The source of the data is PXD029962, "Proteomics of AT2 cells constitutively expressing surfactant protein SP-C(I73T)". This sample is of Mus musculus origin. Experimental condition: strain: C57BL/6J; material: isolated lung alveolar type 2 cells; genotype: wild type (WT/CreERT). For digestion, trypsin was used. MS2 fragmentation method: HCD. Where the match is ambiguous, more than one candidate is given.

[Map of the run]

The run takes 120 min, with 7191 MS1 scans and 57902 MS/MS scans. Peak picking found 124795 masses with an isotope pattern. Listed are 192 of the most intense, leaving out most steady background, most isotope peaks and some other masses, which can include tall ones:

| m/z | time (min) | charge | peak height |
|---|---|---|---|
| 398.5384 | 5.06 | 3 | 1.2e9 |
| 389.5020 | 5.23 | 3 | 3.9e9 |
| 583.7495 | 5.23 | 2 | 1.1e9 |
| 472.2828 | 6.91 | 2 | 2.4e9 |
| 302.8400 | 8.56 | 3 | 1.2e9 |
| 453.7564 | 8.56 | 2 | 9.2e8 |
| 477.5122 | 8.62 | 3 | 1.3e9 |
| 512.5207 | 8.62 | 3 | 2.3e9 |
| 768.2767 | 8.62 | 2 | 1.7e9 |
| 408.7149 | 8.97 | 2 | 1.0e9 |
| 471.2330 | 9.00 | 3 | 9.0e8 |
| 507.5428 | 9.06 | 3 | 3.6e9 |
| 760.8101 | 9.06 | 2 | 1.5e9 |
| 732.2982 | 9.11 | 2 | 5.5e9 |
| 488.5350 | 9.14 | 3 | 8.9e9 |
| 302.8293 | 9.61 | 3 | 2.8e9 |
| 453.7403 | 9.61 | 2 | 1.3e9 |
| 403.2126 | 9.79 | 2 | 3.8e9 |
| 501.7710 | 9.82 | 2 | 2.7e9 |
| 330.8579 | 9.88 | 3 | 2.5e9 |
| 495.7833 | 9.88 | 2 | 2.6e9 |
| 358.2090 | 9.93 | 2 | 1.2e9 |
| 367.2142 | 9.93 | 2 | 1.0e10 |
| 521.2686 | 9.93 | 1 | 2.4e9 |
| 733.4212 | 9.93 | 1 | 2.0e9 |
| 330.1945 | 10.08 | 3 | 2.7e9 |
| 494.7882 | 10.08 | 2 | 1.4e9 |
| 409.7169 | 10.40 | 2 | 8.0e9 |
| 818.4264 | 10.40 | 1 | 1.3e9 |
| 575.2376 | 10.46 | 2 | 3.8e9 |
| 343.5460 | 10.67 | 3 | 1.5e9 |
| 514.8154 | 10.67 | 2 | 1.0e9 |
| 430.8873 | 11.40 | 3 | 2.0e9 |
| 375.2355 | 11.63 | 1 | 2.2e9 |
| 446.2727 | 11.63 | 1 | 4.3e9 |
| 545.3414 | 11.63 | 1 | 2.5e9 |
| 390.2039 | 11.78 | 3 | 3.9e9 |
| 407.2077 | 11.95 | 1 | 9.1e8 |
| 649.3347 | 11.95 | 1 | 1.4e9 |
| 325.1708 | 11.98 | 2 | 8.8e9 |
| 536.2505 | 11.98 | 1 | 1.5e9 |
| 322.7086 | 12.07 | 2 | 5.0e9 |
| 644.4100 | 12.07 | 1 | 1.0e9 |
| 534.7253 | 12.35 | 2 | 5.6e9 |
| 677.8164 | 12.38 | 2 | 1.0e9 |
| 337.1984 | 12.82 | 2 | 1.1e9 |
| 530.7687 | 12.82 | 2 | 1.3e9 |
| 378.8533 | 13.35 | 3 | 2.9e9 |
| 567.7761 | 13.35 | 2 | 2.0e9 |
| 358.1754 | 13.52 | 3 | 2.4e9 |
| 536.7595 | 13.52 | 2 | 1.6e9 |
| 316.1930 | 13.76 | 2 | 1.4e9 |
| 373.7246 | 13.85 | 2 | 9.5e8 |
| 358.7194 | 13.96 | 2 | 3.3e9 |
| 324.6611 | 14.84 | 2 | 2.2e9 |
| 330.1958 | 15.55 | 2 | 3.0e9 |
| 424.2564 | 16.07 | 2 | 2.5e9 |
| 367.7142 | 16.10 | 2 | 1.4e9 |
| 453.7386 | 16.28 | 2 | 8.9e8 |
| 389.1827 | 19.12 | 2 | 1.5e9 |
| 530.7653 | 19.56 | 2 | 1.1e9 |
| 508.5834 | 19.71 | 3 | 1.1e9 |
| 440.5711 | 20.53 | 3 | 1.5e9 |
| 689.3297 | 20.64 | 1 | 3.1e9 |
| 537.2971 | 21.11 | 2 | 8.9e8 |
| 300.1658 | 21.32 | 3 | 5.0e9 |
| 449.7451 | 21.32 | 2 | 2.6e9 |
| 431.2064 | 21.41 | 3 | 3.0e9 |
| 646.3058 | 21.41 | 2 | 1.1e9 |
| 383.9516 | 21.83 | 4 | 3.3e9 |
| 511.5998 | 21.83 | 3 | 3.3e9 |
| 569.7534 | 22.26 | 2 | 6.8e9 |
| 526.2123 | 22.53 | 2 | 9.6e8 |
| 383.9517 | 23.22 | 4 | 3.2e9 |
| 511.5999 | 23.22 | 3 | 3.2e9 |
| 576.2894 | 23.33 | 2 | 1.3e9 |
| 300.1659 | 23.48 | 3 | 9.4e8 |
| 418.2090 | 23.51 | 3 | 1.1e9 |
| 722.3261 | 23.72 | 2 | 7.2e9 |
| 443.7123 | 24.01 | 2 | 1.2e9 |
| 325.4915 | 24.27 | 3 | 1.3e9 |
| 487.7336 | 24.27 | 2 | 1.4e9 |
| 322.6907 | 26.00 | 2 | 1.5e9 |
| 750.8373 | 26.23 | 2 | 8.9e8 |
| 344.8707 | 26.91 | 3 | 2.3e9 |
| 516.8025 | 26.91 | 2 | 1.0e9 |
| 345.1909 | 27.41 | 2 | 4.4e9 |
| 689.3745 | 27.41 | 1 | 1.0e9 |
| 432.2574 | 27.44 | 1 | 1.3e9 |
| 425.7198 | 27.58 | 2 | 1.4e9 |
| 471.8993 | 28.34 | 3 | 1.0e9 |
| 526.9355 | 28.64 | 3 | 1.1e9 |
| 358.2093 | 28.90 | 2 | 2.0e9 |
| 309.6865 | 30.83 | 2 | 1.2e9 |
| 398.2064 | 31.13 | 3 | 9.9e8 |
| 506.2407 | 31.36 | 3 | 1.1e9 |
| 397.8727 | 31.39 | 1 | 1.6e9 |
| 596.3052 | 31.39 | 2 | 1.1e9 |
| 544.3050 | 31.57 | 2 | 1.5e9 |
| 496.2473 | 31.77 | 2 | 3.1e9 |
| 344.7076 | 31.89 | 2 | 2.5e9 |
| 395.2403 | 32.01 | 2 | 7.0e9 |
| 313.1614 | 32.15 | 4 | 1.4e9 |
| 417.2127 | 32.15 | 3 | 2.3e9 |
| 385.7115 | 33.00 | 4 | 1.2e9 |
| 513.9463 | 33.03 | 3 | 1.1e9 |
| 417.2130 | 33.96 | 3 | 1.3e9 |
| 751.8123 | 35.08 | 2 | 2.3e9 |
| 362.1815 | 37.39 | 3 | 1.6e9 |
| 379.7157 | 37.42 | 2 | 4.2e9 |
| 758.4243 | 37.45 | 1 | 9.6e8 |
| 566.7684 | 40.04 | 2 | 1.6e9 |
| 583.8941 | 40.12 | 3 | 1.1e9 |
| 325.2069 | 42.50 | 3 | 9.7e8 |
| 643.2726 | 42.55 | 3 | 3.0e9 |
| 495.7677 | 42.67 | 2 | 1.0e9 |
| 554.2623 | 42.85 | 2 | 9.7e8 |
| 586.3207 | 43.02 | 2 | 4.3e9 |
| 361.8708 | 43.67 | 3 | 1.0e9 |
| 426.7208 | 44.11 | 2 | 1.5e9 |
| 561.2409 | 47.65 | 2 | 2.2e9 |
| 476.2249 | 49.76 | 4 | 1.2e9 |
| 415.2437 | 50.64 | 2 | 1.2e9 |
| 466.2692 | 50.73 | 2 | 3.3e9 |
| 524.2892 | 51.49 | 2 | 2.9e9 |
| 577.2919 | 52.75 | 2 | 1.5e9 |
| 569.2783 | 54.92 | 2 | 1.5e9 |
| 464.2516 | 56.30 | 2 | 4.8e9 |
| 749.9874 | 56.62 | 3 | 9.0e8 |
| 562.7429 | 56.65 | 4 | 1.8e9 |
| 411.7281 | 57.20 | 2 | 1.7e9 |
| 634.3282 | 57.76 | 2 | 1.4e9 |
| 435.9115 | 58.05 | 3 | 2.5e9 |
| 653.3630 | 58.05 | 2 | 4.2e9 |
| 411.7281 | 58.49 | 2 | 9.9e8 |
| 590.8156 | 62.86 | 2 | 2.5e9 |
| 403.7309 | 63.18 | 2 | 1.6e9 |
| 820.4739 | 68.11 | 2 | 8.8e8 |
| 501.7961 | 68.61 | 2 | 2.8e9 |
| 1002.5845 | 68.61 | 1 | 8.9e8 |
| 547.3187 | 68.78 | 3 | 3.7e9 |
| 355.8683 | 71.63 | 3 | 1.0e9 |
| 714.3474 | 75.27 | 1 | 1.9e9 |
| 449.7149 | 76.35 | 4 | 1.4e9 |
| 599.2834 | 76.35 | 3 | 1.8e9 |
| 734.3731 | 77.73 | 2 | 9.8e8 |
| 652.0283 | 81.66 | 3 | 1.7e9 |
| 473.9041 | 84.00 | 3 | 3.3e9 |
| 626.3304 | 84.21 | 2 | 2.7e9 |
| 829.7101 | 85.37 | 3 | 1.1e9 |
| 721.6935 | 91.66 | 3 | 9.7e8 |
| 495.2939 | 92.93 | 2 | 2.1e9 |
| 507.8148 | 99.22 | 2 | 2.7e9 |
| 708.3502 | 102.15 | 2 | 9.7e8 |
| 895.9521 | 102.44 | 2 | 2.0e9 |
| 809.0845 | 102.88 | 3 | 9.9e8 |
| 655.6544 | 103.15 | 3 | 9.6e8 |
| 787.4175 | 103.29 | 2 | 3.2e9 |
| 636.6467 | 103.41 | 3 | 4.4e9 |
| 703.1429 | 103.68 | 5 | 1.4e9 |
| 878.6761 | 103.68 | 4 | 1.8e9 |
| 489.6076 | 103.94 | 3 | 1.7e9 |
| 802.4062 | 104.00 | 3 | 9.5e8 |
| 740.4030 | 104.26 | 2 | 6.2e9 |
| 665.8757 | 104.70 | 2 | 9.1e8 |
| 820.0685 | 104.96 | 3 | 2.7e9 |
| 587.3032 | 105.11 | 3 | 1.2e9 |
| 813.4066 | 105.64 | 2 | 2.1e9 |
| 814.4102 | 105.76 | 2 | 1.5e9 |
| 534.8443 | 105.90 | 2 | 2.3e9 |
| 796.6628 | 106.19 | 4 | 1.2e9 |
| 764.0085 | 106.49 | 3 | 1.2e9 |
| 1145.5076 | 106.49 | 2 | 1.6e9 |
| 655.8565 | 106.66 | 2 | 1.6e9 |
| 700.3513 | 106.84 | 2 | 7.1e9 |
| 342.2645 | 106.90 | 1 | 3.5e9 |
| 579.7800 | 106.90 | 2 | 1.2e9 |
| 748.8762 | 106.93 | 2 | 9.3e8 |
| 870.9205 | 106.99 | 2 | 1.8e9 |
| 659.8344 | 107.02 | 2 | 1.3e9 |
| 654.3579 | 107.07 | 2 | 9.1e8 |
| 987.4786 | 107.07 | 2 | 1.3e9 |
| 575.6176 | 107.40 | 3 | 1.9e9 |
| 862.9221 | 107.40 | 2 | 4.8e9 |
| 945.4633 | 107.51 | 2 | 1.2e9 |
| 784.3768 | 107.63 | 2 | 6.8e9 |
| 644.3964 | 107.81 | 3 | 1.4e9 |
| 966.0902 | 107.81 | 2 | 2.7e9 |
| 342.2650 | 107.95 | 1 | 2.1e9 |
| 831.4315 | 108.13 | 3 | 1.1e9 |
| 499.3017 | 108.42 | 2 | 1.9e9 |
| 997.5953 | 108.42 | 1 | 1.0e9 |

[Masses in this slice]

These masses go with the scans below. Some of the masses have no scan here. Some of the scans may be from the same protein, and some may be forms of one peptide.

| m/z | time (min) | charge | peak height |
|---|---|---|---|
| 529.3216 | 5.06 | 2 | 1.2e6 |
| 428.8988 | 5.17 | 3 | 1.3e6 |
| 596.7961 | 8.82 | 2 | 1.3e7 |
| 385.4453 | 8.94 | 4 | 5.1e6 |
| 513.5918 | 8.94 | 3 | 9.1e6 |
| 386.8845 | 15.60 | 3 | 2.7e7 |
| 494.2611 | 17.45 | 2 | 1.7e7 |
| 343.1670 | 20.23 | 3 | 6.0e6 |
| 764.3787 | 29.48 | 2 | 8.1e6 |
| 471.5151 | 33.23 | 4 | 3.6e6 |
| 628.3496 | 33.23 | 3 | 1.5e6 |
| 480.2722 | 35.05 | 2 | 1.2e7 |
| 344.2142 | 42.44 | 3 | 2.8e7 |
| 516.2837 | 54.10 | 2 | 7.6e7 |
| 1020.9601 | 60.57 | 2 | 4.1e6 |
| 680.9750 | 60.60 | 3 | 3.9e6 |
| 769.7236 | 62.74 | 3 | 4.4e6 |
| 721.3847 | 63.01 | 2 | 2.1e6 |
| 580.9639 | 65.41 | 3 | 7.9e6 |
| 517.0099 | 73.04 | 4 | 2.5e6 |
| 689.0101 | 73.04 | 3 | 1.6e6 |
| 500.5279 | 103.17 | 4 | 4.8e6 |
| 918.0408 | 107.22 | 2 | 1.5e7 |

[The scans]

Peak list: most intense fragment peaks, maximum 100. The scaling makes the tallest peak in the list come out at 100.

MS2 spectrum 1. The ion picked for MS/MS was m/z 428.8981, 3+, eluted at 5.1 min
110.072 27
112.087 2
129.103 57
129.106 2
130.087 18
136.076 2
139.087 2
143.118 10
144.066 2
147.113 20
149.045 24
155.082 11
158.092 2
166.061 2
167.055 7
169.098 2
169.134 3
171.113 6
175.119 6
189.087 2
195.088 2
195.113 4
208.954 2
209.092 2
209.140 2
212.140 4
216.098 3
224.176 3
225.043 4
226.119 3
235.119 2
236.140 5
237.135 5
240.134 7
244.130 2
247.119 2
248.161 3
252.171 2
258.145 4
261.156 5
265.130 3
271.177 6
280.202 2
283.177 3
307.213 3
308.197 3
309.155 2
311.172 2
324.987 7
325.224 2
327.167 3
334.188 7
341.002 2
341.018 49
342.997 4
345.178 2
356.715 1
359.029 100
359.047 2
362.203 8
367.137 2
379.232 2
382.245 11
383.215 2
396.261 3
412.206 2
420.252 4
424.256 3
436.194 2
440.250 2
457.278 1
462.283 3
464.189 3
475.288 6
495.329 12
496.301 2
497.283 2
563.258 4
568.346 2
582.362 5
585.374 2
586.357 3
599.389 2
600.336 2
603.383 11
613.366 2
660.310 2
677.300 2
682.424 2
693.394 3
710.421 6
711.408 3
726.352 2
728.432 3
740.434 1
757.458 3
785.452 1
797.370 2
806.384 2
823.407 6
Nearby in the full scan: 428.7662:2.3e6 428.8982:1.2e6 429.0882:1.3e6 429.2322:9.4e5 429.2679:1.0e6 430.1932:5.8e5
Rank 1: KPVHPNDHVNK (confidence 0.99)
Protein: Fumarate hydratase, mitochondrial (Fh, P97807)
What each peak is: 147.11: y1 | 261.16: y2 | 497.28: y4 | 726.35: y6 | 823.41: y7 | 412.21: y7(2+) | 325.22: b3 | 462.28: b4 | 129.10: y1-18 | 130.09: y1-17 | 244.13: y2-17 | 806.38: y7-17 | 307.21: b3-18 | 308.20: b3-17 | 110.07: imm H

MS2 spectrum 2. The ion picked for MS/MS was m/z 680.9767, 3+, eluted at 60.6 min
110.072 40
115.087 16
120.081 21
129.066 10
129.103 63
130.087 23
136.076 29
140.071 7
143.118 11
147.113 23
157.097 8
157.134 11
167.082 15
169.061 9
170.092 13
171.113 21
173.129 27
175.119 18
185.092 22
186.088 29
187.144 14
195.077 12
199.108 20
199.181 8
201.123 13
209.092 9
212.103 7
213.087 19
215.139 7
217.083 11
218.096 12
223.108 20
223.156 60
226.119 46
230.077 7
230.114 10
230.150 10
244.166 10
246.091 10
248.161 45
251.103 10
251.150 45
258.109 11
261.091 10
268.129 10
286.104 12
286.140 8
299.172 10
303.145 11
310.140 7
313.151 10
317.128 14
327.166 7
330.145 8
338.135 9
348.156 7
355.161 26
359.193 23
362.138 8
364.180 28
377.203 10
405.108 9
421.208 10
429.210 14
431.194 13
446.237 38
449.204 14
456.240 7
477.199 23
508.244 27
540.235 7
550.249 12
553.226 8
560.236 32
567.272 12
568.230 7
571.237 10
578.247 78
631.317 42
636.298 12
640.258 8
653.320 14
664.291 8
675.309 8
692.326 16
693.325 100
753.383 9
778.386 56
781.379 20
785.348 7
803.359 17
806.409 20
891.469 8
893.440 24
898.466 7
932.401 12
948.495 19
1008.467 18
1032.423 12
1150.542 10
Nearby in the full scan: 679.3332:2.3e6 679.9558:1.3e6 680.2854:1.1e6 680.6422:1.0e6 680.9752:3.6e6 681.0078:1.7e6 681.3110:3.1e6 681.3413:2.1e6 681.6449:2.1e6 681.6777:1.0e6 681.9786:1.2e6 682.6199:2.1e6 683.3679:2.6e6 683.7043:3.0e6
Rank 1: TPSYEPQETDSLGQMETK (confidence 0.99)
Protein: Periplakin (Ppl, Q9R269)
What each peak is: 147.11: y1 | 248.16: y2 | 377.20: y3 | 508.24: y4 | 636.30: y5 | 693.33: y6 | 806.41: y7 | 893.44: y8 | 1008.47: y9 | 199.11: b2 | 286.14: b3 | 449.20: b4 | 578.25: b5 | 803.36: b7 | 932.40: b8 | 129.10: y1-18 | 130.09: y1-17 | 230.15: y2-18 | 359.19: y3-18 | 310.14: y5-17(2+) | 268.13: b3-18 | 431.19: b4-18 | 560.24: b5-18 | 785.35: b7-18 | 171.11: a2 | 421.21: a4 | 550.25: a5 | 299.17: internal LGQ | 317.13: internal GQM | 330.15: internal PSY-18 | 348.16: internal PSY | 355.16: internal EPQ | 362.14: internal MET | 477.20: internal PSYE | 571.24: internal PQETD | 136.08: imm Y

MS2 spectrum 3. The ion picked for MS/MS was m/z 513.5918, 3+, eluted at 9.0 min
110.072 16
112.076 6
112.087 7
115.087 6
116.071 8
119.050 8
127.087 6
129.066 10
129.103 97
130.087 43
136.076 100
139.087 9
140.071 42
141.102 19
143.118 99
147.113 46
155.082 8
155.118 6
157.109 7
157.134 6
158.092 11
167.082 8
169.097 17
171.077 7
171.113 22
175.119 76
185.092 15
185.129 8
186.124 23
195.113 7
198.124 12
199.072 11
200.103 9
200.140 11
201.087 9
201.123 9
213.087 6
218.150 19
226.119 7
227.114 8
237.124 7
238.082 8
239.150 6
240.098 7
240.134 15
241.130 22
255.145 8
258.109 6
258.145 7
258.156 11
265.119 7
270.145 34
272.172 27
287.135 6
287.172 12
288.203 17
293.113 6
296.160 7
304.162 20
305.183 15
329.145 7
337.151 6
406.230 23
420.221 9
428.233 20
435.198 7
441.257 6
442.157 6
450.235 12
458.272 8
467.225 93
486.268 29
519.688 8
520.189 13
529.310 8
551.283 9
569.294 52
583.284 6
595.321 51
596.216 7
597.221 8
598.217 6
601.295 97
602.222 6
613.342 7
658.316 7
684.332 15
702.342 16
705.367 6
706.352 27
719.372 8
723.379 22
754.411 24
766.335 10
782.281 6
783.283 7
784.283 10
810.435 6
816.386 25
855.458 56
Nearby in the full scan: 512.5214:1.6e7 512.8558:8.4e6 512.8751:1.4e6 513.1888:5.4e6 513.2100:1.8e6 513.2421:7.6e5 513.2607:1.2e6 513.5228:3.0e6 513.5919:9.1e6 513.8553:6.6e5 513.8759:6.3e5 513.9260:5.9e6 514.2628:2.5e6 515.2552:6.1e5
Rank 1: TRVEDTNQKYER (confidence 0.99)
Protein: Periplakin (Ppl, Q9R269)
What each peak is: 175.12: y1 | 304.16: y2 | 467.23: y3 | 595.32: y4 | 723.38: y5 | 258.16: b2 | 486.27: b4 | 601.30: b5 | 702.34: b6 | 816.39: b7 | 157.11: y1-18 | 158.09: y1-17 | 287.14: y2-17 | 705.37: y5-18 | 706.35: y5-17 | 241.13: b2-17 | 583.28: b5-18 | 684.33: b6-18 | 458.27: a4 | 112.09: imm R-17 | 136.08: imm Y

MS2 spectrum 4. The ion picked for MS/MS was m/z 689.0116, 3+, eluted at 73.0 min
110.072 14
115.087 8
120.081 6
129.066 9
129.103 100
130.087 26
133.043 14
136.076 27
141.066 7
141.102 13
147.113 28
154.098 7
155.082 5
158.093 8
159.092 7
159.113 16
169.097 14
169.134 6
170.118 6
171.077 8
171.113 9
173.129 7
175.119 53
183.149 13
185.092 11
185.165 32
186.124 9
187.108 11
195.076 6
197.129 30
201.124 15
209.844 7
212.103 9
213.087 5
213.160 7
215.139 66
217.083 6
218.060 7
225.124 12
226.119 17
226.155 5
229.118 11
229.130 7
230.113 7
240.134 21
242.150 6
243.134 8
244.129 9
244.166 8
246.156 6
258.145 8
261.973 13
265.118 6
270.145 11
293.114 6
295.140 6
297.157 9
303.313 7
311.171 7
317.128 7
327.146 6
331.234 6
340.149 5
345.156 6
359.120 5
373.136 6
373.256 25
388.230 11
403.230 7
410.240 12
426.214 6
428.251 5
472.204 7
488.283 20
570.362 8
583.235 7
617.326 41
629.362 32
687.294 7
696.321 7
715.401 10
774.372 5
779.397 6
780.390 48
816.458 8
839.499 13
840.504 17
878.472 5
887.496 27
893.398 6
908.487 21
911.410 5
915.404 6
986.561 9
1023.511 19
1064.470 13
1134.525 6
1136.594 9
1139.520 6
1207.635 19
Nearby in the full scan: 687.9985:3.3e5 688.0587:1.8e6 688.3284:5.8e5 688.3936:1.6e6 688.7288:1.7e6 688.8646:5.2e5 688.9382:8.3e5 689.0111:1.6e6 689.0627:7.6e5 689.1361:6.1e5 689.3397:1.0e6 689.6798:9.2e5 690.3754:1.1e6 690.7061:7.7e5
Rank 1: ELDDQEKALDKYEDVVR (confidence 0.99)
Protein: Periplakin (Ppl, Q9R269)
What each peak is: 175.12: y1 | 373.26: y3 | 488.28: y4 | 617.33: y5 | 780.39: y6 | 908.49: y7 | 1023.51: y8 | 1136.59: y9 | 1207.64: y10 | 243.13: b2 | 158.09: y1-17 | 225.12: b2-18 | 340.15: b3-18 | 583.24: b5-18 | 911.41: b8-18 | 1139.52: b10-18 | 215.14: a2 | 359.12: internal DDQ | 373.14: internal DQE | 428.25: internal KALD | 472.20: internal LDDQ | 136.08: imm Y

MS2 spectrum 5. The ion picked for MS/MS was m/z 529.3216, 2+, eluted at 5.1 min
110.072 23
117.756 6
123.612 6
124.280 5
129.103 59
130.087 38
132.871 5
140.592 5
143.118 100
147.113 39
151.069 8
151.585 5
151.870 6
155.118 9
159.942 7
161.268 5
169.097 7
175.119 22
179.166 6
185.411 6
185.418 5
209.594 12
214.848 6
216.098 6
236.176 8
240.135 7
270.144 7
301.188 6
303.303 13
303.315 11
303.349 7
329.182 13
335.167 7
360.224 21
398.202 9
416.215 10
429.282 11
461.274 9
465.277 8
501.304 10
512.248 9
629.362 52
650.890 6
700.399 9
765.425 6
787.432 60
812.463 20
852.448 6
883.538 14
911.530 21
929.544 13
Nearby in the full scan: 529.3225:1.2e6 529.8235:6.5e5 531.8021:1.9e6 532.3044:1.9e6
Rank 1: no reliable match

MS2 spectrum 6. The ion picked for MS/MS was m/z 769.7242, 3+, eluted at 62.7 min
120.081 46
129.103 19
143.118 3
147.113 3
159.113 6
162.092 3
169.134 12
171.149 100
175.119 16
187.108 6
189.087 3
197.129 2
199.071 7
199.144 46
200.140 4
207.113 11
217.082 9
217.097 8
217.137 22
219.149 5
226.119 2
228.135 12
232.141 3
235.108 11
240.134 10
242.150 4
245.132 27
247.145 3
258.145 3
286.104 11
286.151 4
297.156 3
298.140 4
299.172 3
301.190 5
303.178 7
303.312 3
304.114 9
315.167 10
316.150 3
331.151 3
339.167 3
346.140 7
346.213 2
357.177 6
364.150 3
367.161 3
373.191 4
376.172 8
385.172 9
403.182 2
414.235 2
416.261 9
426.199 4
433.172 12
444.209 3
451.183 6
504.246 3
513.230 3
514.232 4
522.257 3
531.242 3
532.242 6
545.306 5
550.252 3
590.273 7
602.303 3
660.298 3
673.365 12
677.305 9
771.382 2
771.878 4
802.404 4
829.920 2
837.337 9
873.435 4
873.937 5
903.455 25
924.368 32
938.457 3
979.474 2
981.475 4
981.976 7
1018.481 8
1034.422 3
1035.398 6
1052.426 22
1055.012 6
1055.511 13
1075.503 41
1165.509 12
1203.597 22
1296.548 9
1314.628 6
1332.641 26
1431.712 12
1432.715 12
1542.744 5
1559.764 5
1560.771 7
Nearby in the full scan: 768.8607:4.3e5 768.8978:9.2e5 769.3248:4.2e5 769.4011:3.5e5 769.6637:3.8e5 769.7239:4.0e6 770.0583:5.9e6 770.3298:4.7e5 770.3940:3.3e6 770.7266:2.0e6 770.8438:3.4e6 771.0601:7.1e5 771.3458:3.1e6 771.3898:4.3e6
Rank 1: VVFSESVQVEKGDTEQEIQR (confidence 0.99)
Protein: Periplakin (Ppl, Q9R269)
What each peak is: 175.12: y1 | 303.18: y2 | 416.26: y3 | 545.31: y4 | 673.37: y5 | 802.40: y6 | 903.46: y7 | 1018.48: y8 | 1075.50: y9 | 1203.60: y10 | 602.30: y10(2+) | 1332.64: y11 | 1431.71: y12 | 1559.76: y13 | 829.92: y14(2+) | 873.44: y15(2+) | 981.48: y17(2+) | 1055.01: y18(2+) | 199.14: b2 | 346.21: b3 | 286.15: y2-17 | 1314.63: y11-18 | 1542.74: y13-17 | 771.38: y13-18(2+) | 771.88: y13-17(2+) | 171.15: a2 | 159.11: internal SV-28 | 187.11: internal SV | 189.09: internal SE-28 | 199.07: internal SE-18 | 200.14: internal VQ-28 | 207.11: internal FS-28 | 217.08: internal SE | 217.10: internal FS-18 | 219.15: internal VF-28 | 228.14: internal VQ | 235.11: internal FS | 240.13: internal EK-18 | 242.15: internal IQ | 247.15: internal VF | 258.15: internal EK | 286.10: internal SES-18 | 297.16: internal SVQ-18 | 298.14: internal ESV-18 | 304.11: internal SES | 315.17: internal SVQ | 316.15: internal ESV | 339.17: internal QVE-18 | 346.14: internal FSE-18 | 357.18: internal QVE | 364.15: internal FSE | 403.18: internal SESV | 414.24: internal SVQV | 444.21: internal ESVQ | 451.18: internal FSES | 120.08: imm F | 873.94: y15(2+) isotope | 981.98: y17(2+) isotope | 1055.51: y18(2+) isotope | 1432.72: y12 isotope | 1560.77: y13 isotope

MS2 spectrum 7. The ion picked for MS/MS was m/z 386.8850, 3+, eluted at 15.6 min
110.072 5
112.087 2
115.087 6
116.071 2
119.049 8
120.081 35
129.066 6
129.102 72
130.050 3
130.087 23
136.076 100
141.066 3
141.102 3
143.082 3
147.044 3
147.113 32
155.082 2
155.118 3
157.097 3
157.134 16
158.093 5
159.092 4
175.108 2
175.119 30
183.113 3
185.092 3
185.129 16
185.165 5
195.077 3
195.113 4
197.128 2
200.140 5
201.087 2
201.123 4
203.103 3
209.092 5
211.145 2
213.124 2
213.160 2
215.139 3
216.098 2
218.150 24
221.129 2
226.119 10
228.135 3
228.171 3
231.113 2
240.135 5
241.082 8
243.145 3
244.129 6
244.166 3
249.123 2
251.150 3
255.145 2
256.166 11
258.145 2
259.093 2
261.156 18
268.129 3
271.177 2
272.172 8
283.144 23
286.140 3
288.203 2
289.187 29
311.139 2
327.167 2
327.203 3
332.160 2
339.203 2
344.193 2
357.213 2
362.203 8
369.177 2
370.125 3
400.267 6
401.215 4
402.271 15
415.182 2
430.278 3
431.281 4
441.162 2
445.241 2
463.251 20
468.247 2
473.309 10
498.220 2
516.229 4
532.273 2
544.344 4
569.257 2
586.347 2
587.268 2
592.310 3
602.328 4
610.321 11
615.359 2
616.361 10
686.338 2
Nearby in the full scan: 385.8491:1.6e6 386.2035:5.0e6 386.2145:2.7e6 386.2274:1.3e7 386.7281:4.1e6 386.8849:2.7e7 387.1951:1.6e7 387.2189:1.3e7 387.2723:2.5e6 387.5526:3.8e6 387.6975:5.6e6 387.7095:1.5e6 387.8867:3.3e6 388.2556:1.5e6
Rank 1: VKEEEAALAAK (confidence 0.99)
Protein: Periplakin (Ppl, Q9R269)
What each peak is: 147.11: y1 | 218.15: y2 | 289.19: y3 | 402.27: y4 | 473.31: y5 | 544.34: y6 | 228.17: b2 | 357.21: b3 | 686.34: b6 | 129.10: y1-18 | 130.09: y1-17 | 200.14: y2-18 | 201.12: y2-17 | 271.18: y3-18 | 211.15: b2-17 | 339.20: b3-18 | 468.25: b4-18 | 256.17: internal AAL | 327.20: internal AALA | 516.23: internal KEEE

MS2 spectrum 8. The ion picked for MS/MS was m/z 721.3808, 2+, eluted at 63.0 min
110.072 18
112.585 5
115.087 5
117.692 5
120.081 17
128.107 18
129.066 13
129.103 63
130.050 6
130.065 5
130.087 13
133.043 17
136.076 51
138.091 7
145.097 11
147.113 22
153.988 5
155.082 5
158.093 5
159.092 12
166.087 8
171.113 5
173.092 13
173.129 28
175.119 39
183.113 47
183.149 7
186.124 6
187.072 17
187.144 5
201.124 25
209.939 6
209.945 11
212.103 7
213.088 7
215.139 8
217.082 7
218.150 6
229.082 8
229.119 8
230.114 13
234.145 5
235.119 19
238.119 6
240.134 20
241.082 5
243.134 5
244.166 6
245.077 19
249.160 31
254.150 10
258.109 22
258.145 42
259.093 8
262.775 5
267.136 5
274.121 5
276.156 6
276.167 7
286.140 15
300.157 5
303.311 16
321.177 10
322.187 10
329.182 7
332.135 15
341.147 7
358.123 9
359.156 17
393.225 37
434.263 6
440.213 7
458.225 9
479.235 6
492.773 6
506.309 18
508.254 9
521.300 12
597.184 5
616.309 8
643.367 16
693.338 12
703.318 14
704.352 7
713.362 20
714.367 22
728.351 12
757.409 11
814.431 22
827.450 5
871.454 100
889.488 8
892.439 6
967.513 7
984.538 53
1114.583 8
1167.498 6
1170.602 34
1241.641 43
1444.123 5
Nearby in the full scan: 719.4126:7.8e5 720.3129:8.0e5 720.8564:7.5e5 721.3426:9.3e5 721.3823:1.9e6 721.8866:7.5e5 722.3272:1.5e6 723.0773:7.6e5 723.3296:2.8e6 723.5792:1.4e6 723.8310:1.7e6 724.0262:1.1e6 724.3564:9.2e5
Rank 1: VTAGELGGNHLAFR (confidence 0.99)
Protein: 3-oxoacyl-[acyl-carrier-protein] reductase (Cbr4, Q91VT4)
What each peak is: 175.12: y1 | 322.19: y2 | 393.23: y3 | 506.31: y4 | 643.37: y5 | 757.41: y6 | 814.43: y7 | 871.45: y8 | 984.54: y9 | 492.77: y9(2+) | 1170.60: y11 | 1241.64: y12 | 201.12: b2 | 329.18: b4 | 458.23: b5 | 158.09: y1-17 | 967.51: y9-17 | 183.11: b2-18 | 254.15: b3-18 | 440.21: b5-18 | 173.13: a2 | 244.17: a3 | 212.10: internal TAG-18 | 230.11: internal TAG | 258.11: internal AGE | 300.16: internal GEL | 359.16: internal TAGE | 110.07: imm H | 120.08: imm F

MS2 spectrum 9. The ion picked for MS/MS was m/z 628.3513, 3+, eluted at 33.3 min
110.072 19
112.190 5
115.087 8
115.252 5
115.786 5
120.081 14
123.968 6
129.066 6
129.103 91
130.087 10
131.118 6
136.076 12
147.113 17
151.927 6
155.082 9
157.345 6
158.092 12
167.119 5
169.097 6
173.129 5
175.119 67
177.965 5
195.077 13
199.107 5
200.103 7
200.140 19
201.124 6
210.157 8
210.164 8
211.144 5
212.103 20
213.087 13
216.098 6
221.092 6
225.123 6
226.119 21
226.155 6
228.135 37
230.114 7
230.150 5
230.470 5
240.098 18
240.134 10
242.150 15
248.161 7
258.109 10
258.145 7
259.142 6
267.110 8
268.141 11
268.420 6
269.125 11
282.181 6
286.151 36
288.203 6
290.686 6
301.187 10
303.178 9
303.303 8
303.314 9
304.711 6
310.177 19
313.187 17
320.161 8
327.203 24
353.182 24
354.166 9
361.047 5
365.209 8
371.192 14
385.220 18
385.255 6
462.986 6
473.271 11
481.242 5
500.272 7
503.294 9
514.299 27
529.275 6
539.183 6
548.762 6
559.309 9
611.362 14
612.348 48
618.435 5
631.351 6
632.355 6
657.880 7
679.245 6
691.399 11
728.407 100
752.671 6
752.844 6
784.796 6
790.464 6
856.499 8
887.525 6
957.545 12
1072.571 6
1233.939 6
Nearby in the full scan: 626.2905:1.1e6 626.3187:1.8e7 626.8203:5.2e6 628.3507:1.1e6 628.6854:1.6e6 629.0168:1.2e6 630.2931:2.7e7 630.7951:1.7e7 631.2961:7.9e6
Rank 1: QEIQALKDTKPQVQTR (confidence 0.98)
Protein: Periplakin (Ppl, Q9R269)
What each peak is: 175.12: y1 | 503.29: y4 | 631.35: y5 | 728.41: y6 | 856.50: y7 | 957.55: y8 | 1072.57: y9 | 258.11: b2 | 371.19: b3 | 158.09: y1-17 | 259.14: y2-17 | 240.10: b2-18 | 353.18: b3-18 | 354.17: b3-17 | 481.24: b4-18 | 230.11: a2 | 313.19: internal IQA | 327.20: internal TKP | 473.27: internal KDTK

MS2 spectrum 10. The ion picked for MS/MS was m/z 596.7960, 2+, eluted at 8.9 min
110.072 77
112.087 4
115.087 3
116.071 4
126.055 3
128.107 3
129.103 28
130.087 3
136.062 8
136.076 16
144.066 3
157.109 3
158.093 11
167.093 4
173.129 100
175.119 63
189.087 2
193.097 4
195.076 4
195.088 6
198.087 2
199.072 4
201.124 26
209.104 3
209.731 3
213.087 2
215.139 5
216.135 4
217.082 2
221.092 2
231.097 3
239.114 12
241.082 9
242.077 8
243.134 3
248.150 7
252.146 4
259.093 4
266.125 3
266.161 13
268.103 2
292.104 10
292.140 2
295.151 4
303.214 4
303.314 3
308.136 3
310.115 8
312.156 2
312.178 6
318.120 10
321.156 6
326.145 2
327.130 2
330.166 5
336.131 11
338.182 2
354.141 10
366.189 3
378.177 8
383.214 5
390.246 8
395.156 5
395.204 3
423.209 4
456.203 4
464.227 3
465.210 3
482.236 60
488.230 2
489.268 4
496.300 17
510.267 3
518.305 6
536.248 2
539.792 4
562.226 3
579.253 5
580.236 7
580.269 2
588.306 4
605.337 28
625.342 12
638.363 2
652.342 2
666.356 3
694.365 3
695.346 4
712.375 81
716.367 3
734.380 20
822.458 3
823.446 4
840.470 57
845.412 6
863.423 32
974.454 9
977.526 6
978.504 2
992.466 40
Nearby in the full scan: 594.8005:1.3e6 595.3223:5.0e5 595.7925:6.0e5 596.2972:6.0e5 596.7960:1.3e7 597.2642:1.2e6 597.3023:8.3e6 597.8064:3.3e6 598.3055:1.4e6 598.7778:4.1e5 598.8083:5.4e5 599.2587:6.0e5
Rank 1: SLEEESQSKR (confidence 0.99)
Protein: Periplakin (Ppl, Q9R269)
What each peak is: 175.12: y1 | 303.21: y2 | 390.25: y3 | 518.31: y4 | 605.34: y5 | 734.38: y6 | 863.42: y7 | 992.47: y8 | 201.12: b2 | 330.17: b3 | 157.11: y1-18 | 158.09: y1-17 | 588.31: y5-17 | 716.37: y6-18 | 845.41: y7-18 | 423.21: y7-18(2+) | 974.45: y8-18 | 312.16: b3-18 | 173.13: a2 | 112.09: imm R-17

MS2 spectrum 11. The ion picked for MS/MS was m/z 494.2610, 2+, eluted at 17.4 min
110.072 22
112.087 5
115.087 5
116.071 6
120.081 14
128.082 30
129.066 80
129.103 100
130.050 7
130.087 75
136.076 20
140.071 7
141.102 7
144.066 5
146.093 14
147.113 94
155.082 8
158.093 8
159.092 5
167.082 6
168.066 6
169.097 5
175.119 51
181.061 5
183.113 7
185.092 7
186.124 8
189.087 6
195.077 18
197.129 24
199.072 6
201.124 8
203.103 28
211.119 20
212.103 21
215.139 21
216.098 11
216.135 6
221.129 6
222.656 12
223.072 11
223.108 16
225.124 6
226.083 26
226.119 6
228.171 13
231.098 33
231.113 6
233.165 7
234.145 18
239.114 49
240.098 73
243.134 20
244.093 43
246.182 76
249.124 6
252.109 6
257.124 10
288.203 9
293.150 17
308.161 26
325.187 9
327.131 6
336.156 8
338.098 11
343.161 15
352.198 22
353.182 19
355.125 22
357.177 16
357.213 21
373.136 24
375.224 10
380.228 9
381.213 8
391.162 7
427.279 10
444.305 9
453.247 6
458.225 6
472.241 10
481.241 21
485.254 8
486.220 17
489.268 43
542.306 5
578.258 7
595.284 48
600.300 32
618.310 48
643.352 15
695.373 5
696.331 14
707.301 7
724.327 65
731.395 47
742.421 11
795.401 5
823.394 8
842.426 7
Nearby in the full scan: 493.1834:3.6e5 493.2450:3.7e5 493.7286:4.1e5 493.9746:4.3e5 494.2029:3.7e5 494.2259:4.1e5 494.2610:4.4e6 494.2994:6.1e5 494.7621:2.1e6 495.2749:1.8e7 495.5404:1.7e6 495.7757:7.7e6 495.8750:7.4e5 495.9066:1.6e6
Rank 1: QQLENEVK (confidence 0.99)
Protein: Periplakin (Ppl, Q9R269)
What each peak is: 147.11: y1 | 246.18: y2 | 375.22: y3 | 489.27: y4 | 618.31: y5 | 731.40: y6 | 257.12: b2 | 129.10: y1-18 | 130.09: y1-17 | 228.17: y2-18 | 357.21: y3-18 | 472.24: y4-17 | 600.30: y5-18 | 842.43: y7-17 | 239.11: b2-18 | 240.10: b2-17 | 352.20: b3-18 | 353.18: b3-17 | 481.24: b4-18 | 595.28: b5-18 | 724.33: b6-18 | 823.39: b7-18 | 485.25: precursor-18(2+) | 215.14: internal LE-28 | 216.10: internal EN-28 | 225.12: internal LE-18 | 226.08: internal EN-18 | 243.13: internal LE | 244.09: internal EN | 343.16: internal NEV | 355.13: internal ENE-18 | 357.18: internal LEN | 373.14: internal ENE | 486.22: internal LENE

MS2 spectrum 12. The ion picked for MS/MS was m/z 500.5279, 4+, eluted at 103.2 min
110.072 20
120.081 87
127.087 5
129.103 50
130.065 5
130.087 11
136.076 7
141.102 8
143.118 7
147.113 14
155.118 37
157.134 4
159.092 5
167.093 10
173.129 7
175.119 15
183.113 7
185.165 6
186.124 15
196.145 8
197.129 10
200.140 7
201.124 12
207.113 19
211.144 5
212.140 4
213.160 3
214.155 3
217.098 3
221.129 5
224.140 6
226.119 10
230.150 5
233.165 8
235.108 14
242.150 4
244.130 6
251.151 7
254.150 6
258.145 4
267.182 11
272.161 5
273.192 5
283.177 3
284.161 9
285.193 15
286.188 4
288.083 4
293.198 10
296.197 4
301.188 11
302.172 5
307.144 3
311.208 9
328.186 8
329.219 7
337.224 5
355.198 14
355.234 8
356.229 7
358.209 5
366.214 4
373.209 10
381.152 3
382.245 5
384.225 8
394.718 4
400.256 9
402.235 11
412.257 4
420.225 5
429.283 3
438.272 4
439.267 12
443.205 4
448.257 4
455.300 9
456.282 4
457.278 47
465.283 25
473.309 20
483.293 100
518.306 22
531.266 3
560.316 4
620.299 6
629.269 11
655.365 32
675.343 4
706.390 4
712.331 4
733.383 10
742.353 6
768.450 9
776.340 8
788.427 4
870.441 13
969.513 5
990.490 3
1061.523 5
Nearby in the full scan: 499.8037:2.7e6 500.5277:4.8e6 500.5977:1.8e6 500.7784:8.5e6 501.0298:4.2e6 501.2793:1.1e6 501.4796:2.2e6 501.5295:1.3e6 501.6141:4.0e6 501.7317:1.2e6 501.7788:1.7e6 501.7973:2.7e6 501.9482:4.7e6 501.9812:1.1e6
Rank 1: QLLAGLDKVASDLDRQEK (confidence 0.99)
Protein: Periplakin (Ppl, Q9R269)
What each peak is: 147.11: y1 | 560.32: y4 | 675.34: y5 | 788.43: y6 | 394.72: y6(2+) | 990.49: y8 | 1061.52: y9 | 531.27: y9(2+) | 242.15: b2 | 355.23: b3 | 483.29: b5 | 129.10: y1-18 | 130.09: y1-17 | 258.15: y2-18 | 224.14: b2-18 | 337.22: b3-18 | 465.28: b5-18 | 214.16: a2 | 455.30: a5

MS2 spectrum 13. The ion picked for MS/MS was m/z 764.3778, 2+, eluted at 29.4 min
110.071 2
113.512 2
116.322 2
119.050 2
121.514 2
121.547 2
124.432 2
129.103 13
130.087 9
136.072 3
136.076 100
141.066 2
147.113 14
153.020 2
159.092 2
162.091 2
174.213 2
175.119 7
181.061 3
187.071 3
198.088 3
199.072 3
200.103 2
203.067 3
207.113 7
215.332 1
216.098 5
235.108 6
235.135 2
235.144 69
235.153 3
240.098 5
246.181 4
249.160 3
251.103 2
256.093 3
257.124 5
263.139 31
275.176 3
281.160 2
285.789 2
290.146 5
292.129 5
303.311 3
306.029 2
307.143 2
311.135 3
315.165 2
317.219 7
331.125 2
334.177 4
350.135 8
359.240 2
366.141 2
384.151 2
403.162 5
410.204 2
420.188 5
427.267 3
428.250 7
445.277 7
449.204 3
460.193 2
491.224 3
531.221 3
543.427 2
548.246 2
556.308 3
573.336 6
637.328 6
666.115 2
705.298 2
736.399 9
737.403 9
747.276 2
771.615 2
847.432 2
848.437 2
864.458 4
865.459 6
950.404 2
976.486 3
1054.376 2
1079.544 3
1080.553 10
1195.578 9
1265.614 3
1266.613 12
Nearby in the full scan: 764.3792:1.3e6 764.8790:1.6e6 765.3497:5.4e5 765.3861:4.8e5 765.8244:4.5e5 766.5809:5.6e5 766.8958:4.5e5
Rank 1: VYADSQQYQQAVK (confidence 0.99)
Protein: Periplakin (Ppl, Q9R269)
What each peak is: 147.11: y1 | 246.18: y2 | 317.22: y3 | 445.28: y4 | 573.34: y5 | 736.40: y6 | 864.46: y7 | 1079.54: y9 | 1265.61: y11 | 263.14: b2 | 334.18: b3 | 449.20: b4 | 129.10: y1-18 | 130.09: y1-17 | 427.27: y4-18 | 428.25: y4-17 | 556.31: y5-17 | 847.43: y7-17 | 235.14: a2 | 187.07: internal AD | 198.09: internal SQ-18 | 200.10: internal QA | 203.07: internal DS | 207.11: internal YA-28 | 216.10: internal SQ | 235.11: internal YA | 257.12: internal QQ | 292.13: internal QY | 331.13: internal DSQ | 350.14: internal YAD | 420.19: internal QQY | 491.22: internal YQQA | 548.25: internal QQYQ | 136.08: imm Y | 848.44: y7-17 isotope

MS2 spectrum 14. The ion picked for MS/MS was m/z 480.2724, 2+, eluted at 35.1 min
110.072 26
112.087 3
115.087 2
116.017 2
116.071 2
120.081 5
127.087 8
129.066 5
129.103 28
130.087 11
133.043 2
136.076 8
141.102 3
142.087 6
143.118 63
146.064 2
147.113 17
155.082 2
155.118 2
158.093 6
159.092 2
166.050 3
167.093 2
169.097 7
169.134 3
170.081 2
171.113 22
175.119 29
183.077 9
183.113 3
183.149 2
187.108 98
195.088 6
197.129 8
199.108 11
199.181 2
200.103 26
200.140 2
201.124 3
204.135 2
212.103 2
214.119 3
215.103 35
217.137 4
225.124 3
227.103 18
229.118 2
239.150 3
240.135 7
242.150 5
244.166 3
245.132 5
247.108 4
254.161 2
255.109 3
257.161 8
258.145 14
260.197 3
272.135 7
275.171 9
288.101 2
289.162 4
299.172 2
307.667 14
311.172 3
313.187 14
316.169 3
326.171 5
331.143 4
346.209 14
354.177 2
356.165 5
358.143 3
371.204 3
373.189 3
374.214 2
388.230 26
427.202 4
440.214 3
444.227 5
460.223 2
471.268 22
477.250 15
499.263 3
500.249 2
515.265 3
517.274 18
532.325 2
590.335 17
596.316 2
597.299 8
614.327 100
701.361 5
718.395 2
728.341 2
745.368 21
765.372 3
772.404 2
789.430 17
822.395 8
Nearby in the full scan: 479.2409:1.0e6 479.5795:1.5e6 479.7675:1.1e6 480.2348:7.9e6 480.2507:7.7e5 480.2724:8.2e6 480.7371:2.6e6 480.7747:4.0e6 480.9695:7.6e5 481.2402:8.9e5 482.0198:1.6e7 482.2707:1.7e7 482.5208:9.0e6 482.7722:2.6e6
Rank 1: AVAQLMAQK (confidence 0.99)
Protein: 3-oxoacyl-[acyl-carrier-protein] reductase (Cbr4, Q91VT4)
What each peak is: 147.11: y1 | 275.17: y2 | 346.21: y3 | 477.25: y4 | 590.34: y5 | 718.40: y6 | 789.43: y7 | 171.11: b2 | 242.15: b3 | 129.10: y1-18 | 130.09: y1-17 | 257.16: y2-18 | 258.15: y2-17 | 460.22: y4-17 | 701.36: y6-17 | 772.40: y7-17 | 143.12: a2 | 471.27: precursor-18(2+) | 299.17: internal VAQ | 313.19: internal AQL | 316.17: internal LMA | 331.14: internal MAQ | 373.19: internal QLM | 444.23: internal AQLM
Apparently also in the isolation window: DVMPEVNR [z=2] - 175.12: y1 | 215.10: b2 | 289.16: y2 | 388.23: y3 | 517.27: y4 | 614.33: y5 | 745.37: y6

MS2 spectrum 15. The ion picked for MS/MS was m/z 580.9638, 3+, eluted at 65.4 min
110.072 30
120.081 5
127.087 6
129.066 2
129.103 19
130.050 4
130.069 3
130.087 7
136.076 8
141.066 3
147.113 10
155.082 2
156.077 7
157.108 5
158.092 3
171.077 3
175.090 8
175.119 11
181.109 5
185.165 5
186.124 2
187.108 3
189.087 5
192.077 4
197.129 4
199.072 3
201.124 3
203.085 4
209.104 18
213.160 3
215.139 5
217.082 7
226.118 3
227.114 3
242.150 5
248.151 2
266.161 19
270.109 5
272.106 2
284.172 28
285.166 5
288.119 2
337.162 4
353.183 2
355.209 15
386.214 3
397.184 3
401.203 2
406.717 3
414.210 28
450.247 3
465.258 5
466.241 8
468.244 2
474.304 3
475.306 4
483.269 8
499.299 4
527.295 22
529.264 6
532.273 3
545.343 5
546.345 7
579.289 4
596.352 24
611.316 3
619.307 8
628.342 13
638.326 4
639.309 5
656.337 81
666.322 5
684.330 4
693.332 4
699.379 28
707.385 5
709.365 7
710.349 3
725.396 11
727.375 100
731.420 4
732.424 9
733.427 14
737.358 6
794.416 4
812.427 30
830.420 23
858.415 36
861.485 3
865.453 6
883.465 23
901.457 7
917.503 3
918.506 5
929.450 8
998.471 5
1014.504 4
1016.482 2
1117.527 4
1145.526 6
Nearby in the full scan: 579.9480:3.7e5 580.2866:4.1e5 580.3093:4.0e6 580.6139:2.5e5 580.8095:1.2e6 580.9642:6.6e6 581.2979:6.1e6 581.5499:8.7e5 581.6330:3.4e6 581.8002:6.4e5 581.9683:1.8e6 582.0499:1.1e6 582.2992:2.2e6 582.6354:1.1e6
Rank 1: RQELEAMASELQAHK (confidence 0.99)
Protein: Periplakin (Ppl, Q9R269)
What each peak is: 147.11: y1 | 284.17: y2 | 355.21: y3 | 483.27: y4 | 596.35: y5 | 725.40: y6 | 812.43: y7 | 406.72: y7(2+) | 883.47: y8 | 1014.50: y9 | 285.17: b2 | 414.21: b3 | 527.30: b4 | 656.34: b5 | 727.38: b6 | 858.42: b7 | 929.45: b8 | 1016.48: b9 | 1145.53: b10 | 129.10: y1-18 | 130.09: y1-17 | 266.16: y2-18 | 465.26: y4-18 | 466.24: y4-17 | 707.39: y6-18 | 794.42: y7-18 | 865.45: y8-18 | 397.18: b3-17 | 638.33: b5-18 | 639.31: b5-17 | 709.37: b6-18 | 710.35: b6-17 | 998.47: b9-18 | 386.21: a3 | 499.30: a4 | 628.34: a5 | 699.38: a6 | 830.42: a7 | 901.46: a8 | 1117.53: a10 | 175.09: internal AM-28 | 181.11: internal AH-28 | 189.09: internal SE-28 | 199.07: internal SE-18 | 203.09: internal AM | 209.10: internal AH | 217.08: internal SE | 242.15: internal LQ | 270.11: internal ASE-18 | 288.12: internal ASE | 337.16: internal QAH | 401.20: internal ASEL | 450.25: internal LQAH | 110.07: imm H
Apparently also in the isolation window: HVGDLGNVTAGKDGVANVSIEDR [z=4] - 175.12: y1 | 532.27: y4 | 579.29: b6 | 619.31: y5 | 693.33: b7

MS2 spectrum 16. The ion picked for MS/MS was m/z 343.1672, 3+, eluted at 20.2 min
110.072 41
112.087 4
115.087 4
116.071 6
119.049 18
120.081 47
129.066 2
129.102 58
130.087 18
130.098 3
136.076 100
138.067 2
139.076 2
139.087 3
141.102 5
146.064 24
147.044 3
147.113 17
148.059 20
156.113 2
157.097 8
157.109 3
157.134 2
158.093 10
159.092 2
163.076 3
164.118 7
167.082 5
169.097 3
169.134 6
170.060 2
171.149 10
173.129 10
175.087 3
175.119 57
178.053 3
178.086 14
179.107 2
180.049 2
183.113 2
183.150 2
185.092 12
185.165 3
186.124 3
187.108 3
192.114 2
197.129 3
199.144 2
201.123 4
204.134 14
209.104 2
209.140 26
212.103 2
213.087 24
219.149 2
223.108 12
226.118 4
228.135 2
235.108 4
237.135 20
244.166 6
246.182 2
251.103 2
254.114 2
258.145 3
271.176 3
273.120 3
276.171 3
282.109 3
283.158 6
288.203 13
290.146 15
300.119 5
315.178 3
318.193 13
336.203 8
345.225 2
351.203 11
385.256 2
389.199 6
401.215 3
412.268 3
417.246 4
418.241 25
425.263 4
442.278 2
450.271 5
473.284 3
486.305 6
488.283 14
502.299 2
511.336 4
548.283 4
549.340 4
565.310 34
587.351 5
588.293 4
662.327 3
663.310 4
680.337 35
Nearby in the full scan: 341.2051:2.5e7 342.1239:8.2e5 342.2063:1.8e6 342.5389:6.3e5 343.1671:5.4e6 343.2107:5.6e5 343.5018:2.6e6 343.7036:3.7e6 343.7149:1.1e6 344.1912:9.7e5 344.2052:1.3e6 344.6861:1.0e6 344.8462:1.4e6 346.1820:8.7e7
Rank 1: YSPDFKDR (confidence 0.99)
Protein: Periplakin (Ppl, Q9R269)
What each peak is: 175.12: y1 | 290.15: y2 | 418.24: y3 | 565.31: y4 | 283.16: y4(2+) | 680.34: y5 | 389.20: y6(2+) | 251.10: b2 | 157.11: y1-18 | 158.09: y1-17 | 273.12: y2-17 | 401.22: y3-17 | 548.28: y4-17 | 662.33: y5-18 | 663.31: y5-17 | 223.11: a2 | 282.11: internal SPD-18 | 300.12: internal SPD | 112.09: imm R-17 | 120.08: imm F | 136.08: imm Y

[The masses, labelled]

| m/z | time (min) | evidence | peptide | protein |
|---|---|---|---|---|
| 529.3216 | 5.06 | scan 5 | unassigned | - |
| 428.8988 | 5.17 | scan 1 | KPVHPNDHVNK | Fh |
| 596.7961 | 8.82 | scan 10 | SLEEESQSKR | Ppl |
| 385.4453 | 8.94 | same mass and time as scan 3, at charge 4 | TRVEDTNQKYER | Ppl |
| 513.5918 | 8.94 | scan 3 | TRVEDTNQKYER | Ppl |
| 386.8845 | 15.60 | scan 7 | VKEEEAALAAK | Ppl |
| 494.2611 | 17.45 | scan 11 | QQLENEVK | Ppl |
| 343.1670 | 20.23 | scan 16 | YSPDFKDR | Ppl |
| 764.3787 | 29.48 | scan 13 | VYADSQQYQQAVK | Ppl |
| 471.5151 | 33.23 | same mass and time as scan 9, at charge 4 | QEIQALKDTKPQVQTR | Ppl |
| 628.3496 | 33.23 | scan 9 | QEIQALKDTKPQVQTR | Ppl |
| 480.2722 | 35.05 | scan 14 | AVAQLMAQK | Cbr4 |
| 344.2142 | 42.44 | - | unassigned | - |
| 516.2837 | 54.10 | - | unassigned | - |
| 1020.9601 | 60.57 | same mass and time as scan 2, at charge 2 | TPSYEPQETDSLGQMETK | Ppl |
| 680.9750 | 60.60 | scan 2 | TPSYEPQETDSLGQMETK | Ppl |
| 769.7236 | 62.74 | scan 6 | VVFSESVQVEKGDTEQEIQR | Ppl |
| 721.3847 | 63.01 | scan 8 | VTAGELGGNHLAFR | Cbr4 |
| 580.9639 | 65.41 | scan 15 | RQELEAMASELQAHK | Ppl |
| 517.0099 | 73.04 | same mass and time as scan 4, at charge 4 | ELDDQEKALDKYEDVVR | Ppl |
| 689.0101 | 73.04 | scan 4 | ELDDQEKALDKYEDVVR | Ppl |
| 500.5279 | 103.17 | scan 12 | QLLAGLDKVASDLDRQEK | Ppl |
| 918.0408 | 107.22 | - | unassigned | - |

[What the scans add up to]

- Scans 2, 3, 4, 6, 7, 9, 10, 11, 12, 13, 15 and 16: 12 peptides of Periplakin (Ppl, Q9R269). These scans cover residues 345-352, 361-377, 504-521, 586-597, 650-664, 747-764, 785-797, 833-843, 905-912, 1272-1287, 1498-1517 and 1521-1530 of its 1755 residues.
- Scans 8 and 14: 2 peptides of 3-oxoacyl-[acyl-carrier-protein] reductase (Cbr4, Q91VT4). These scans cover residues 17-25 and 41-54 of its 236 residues.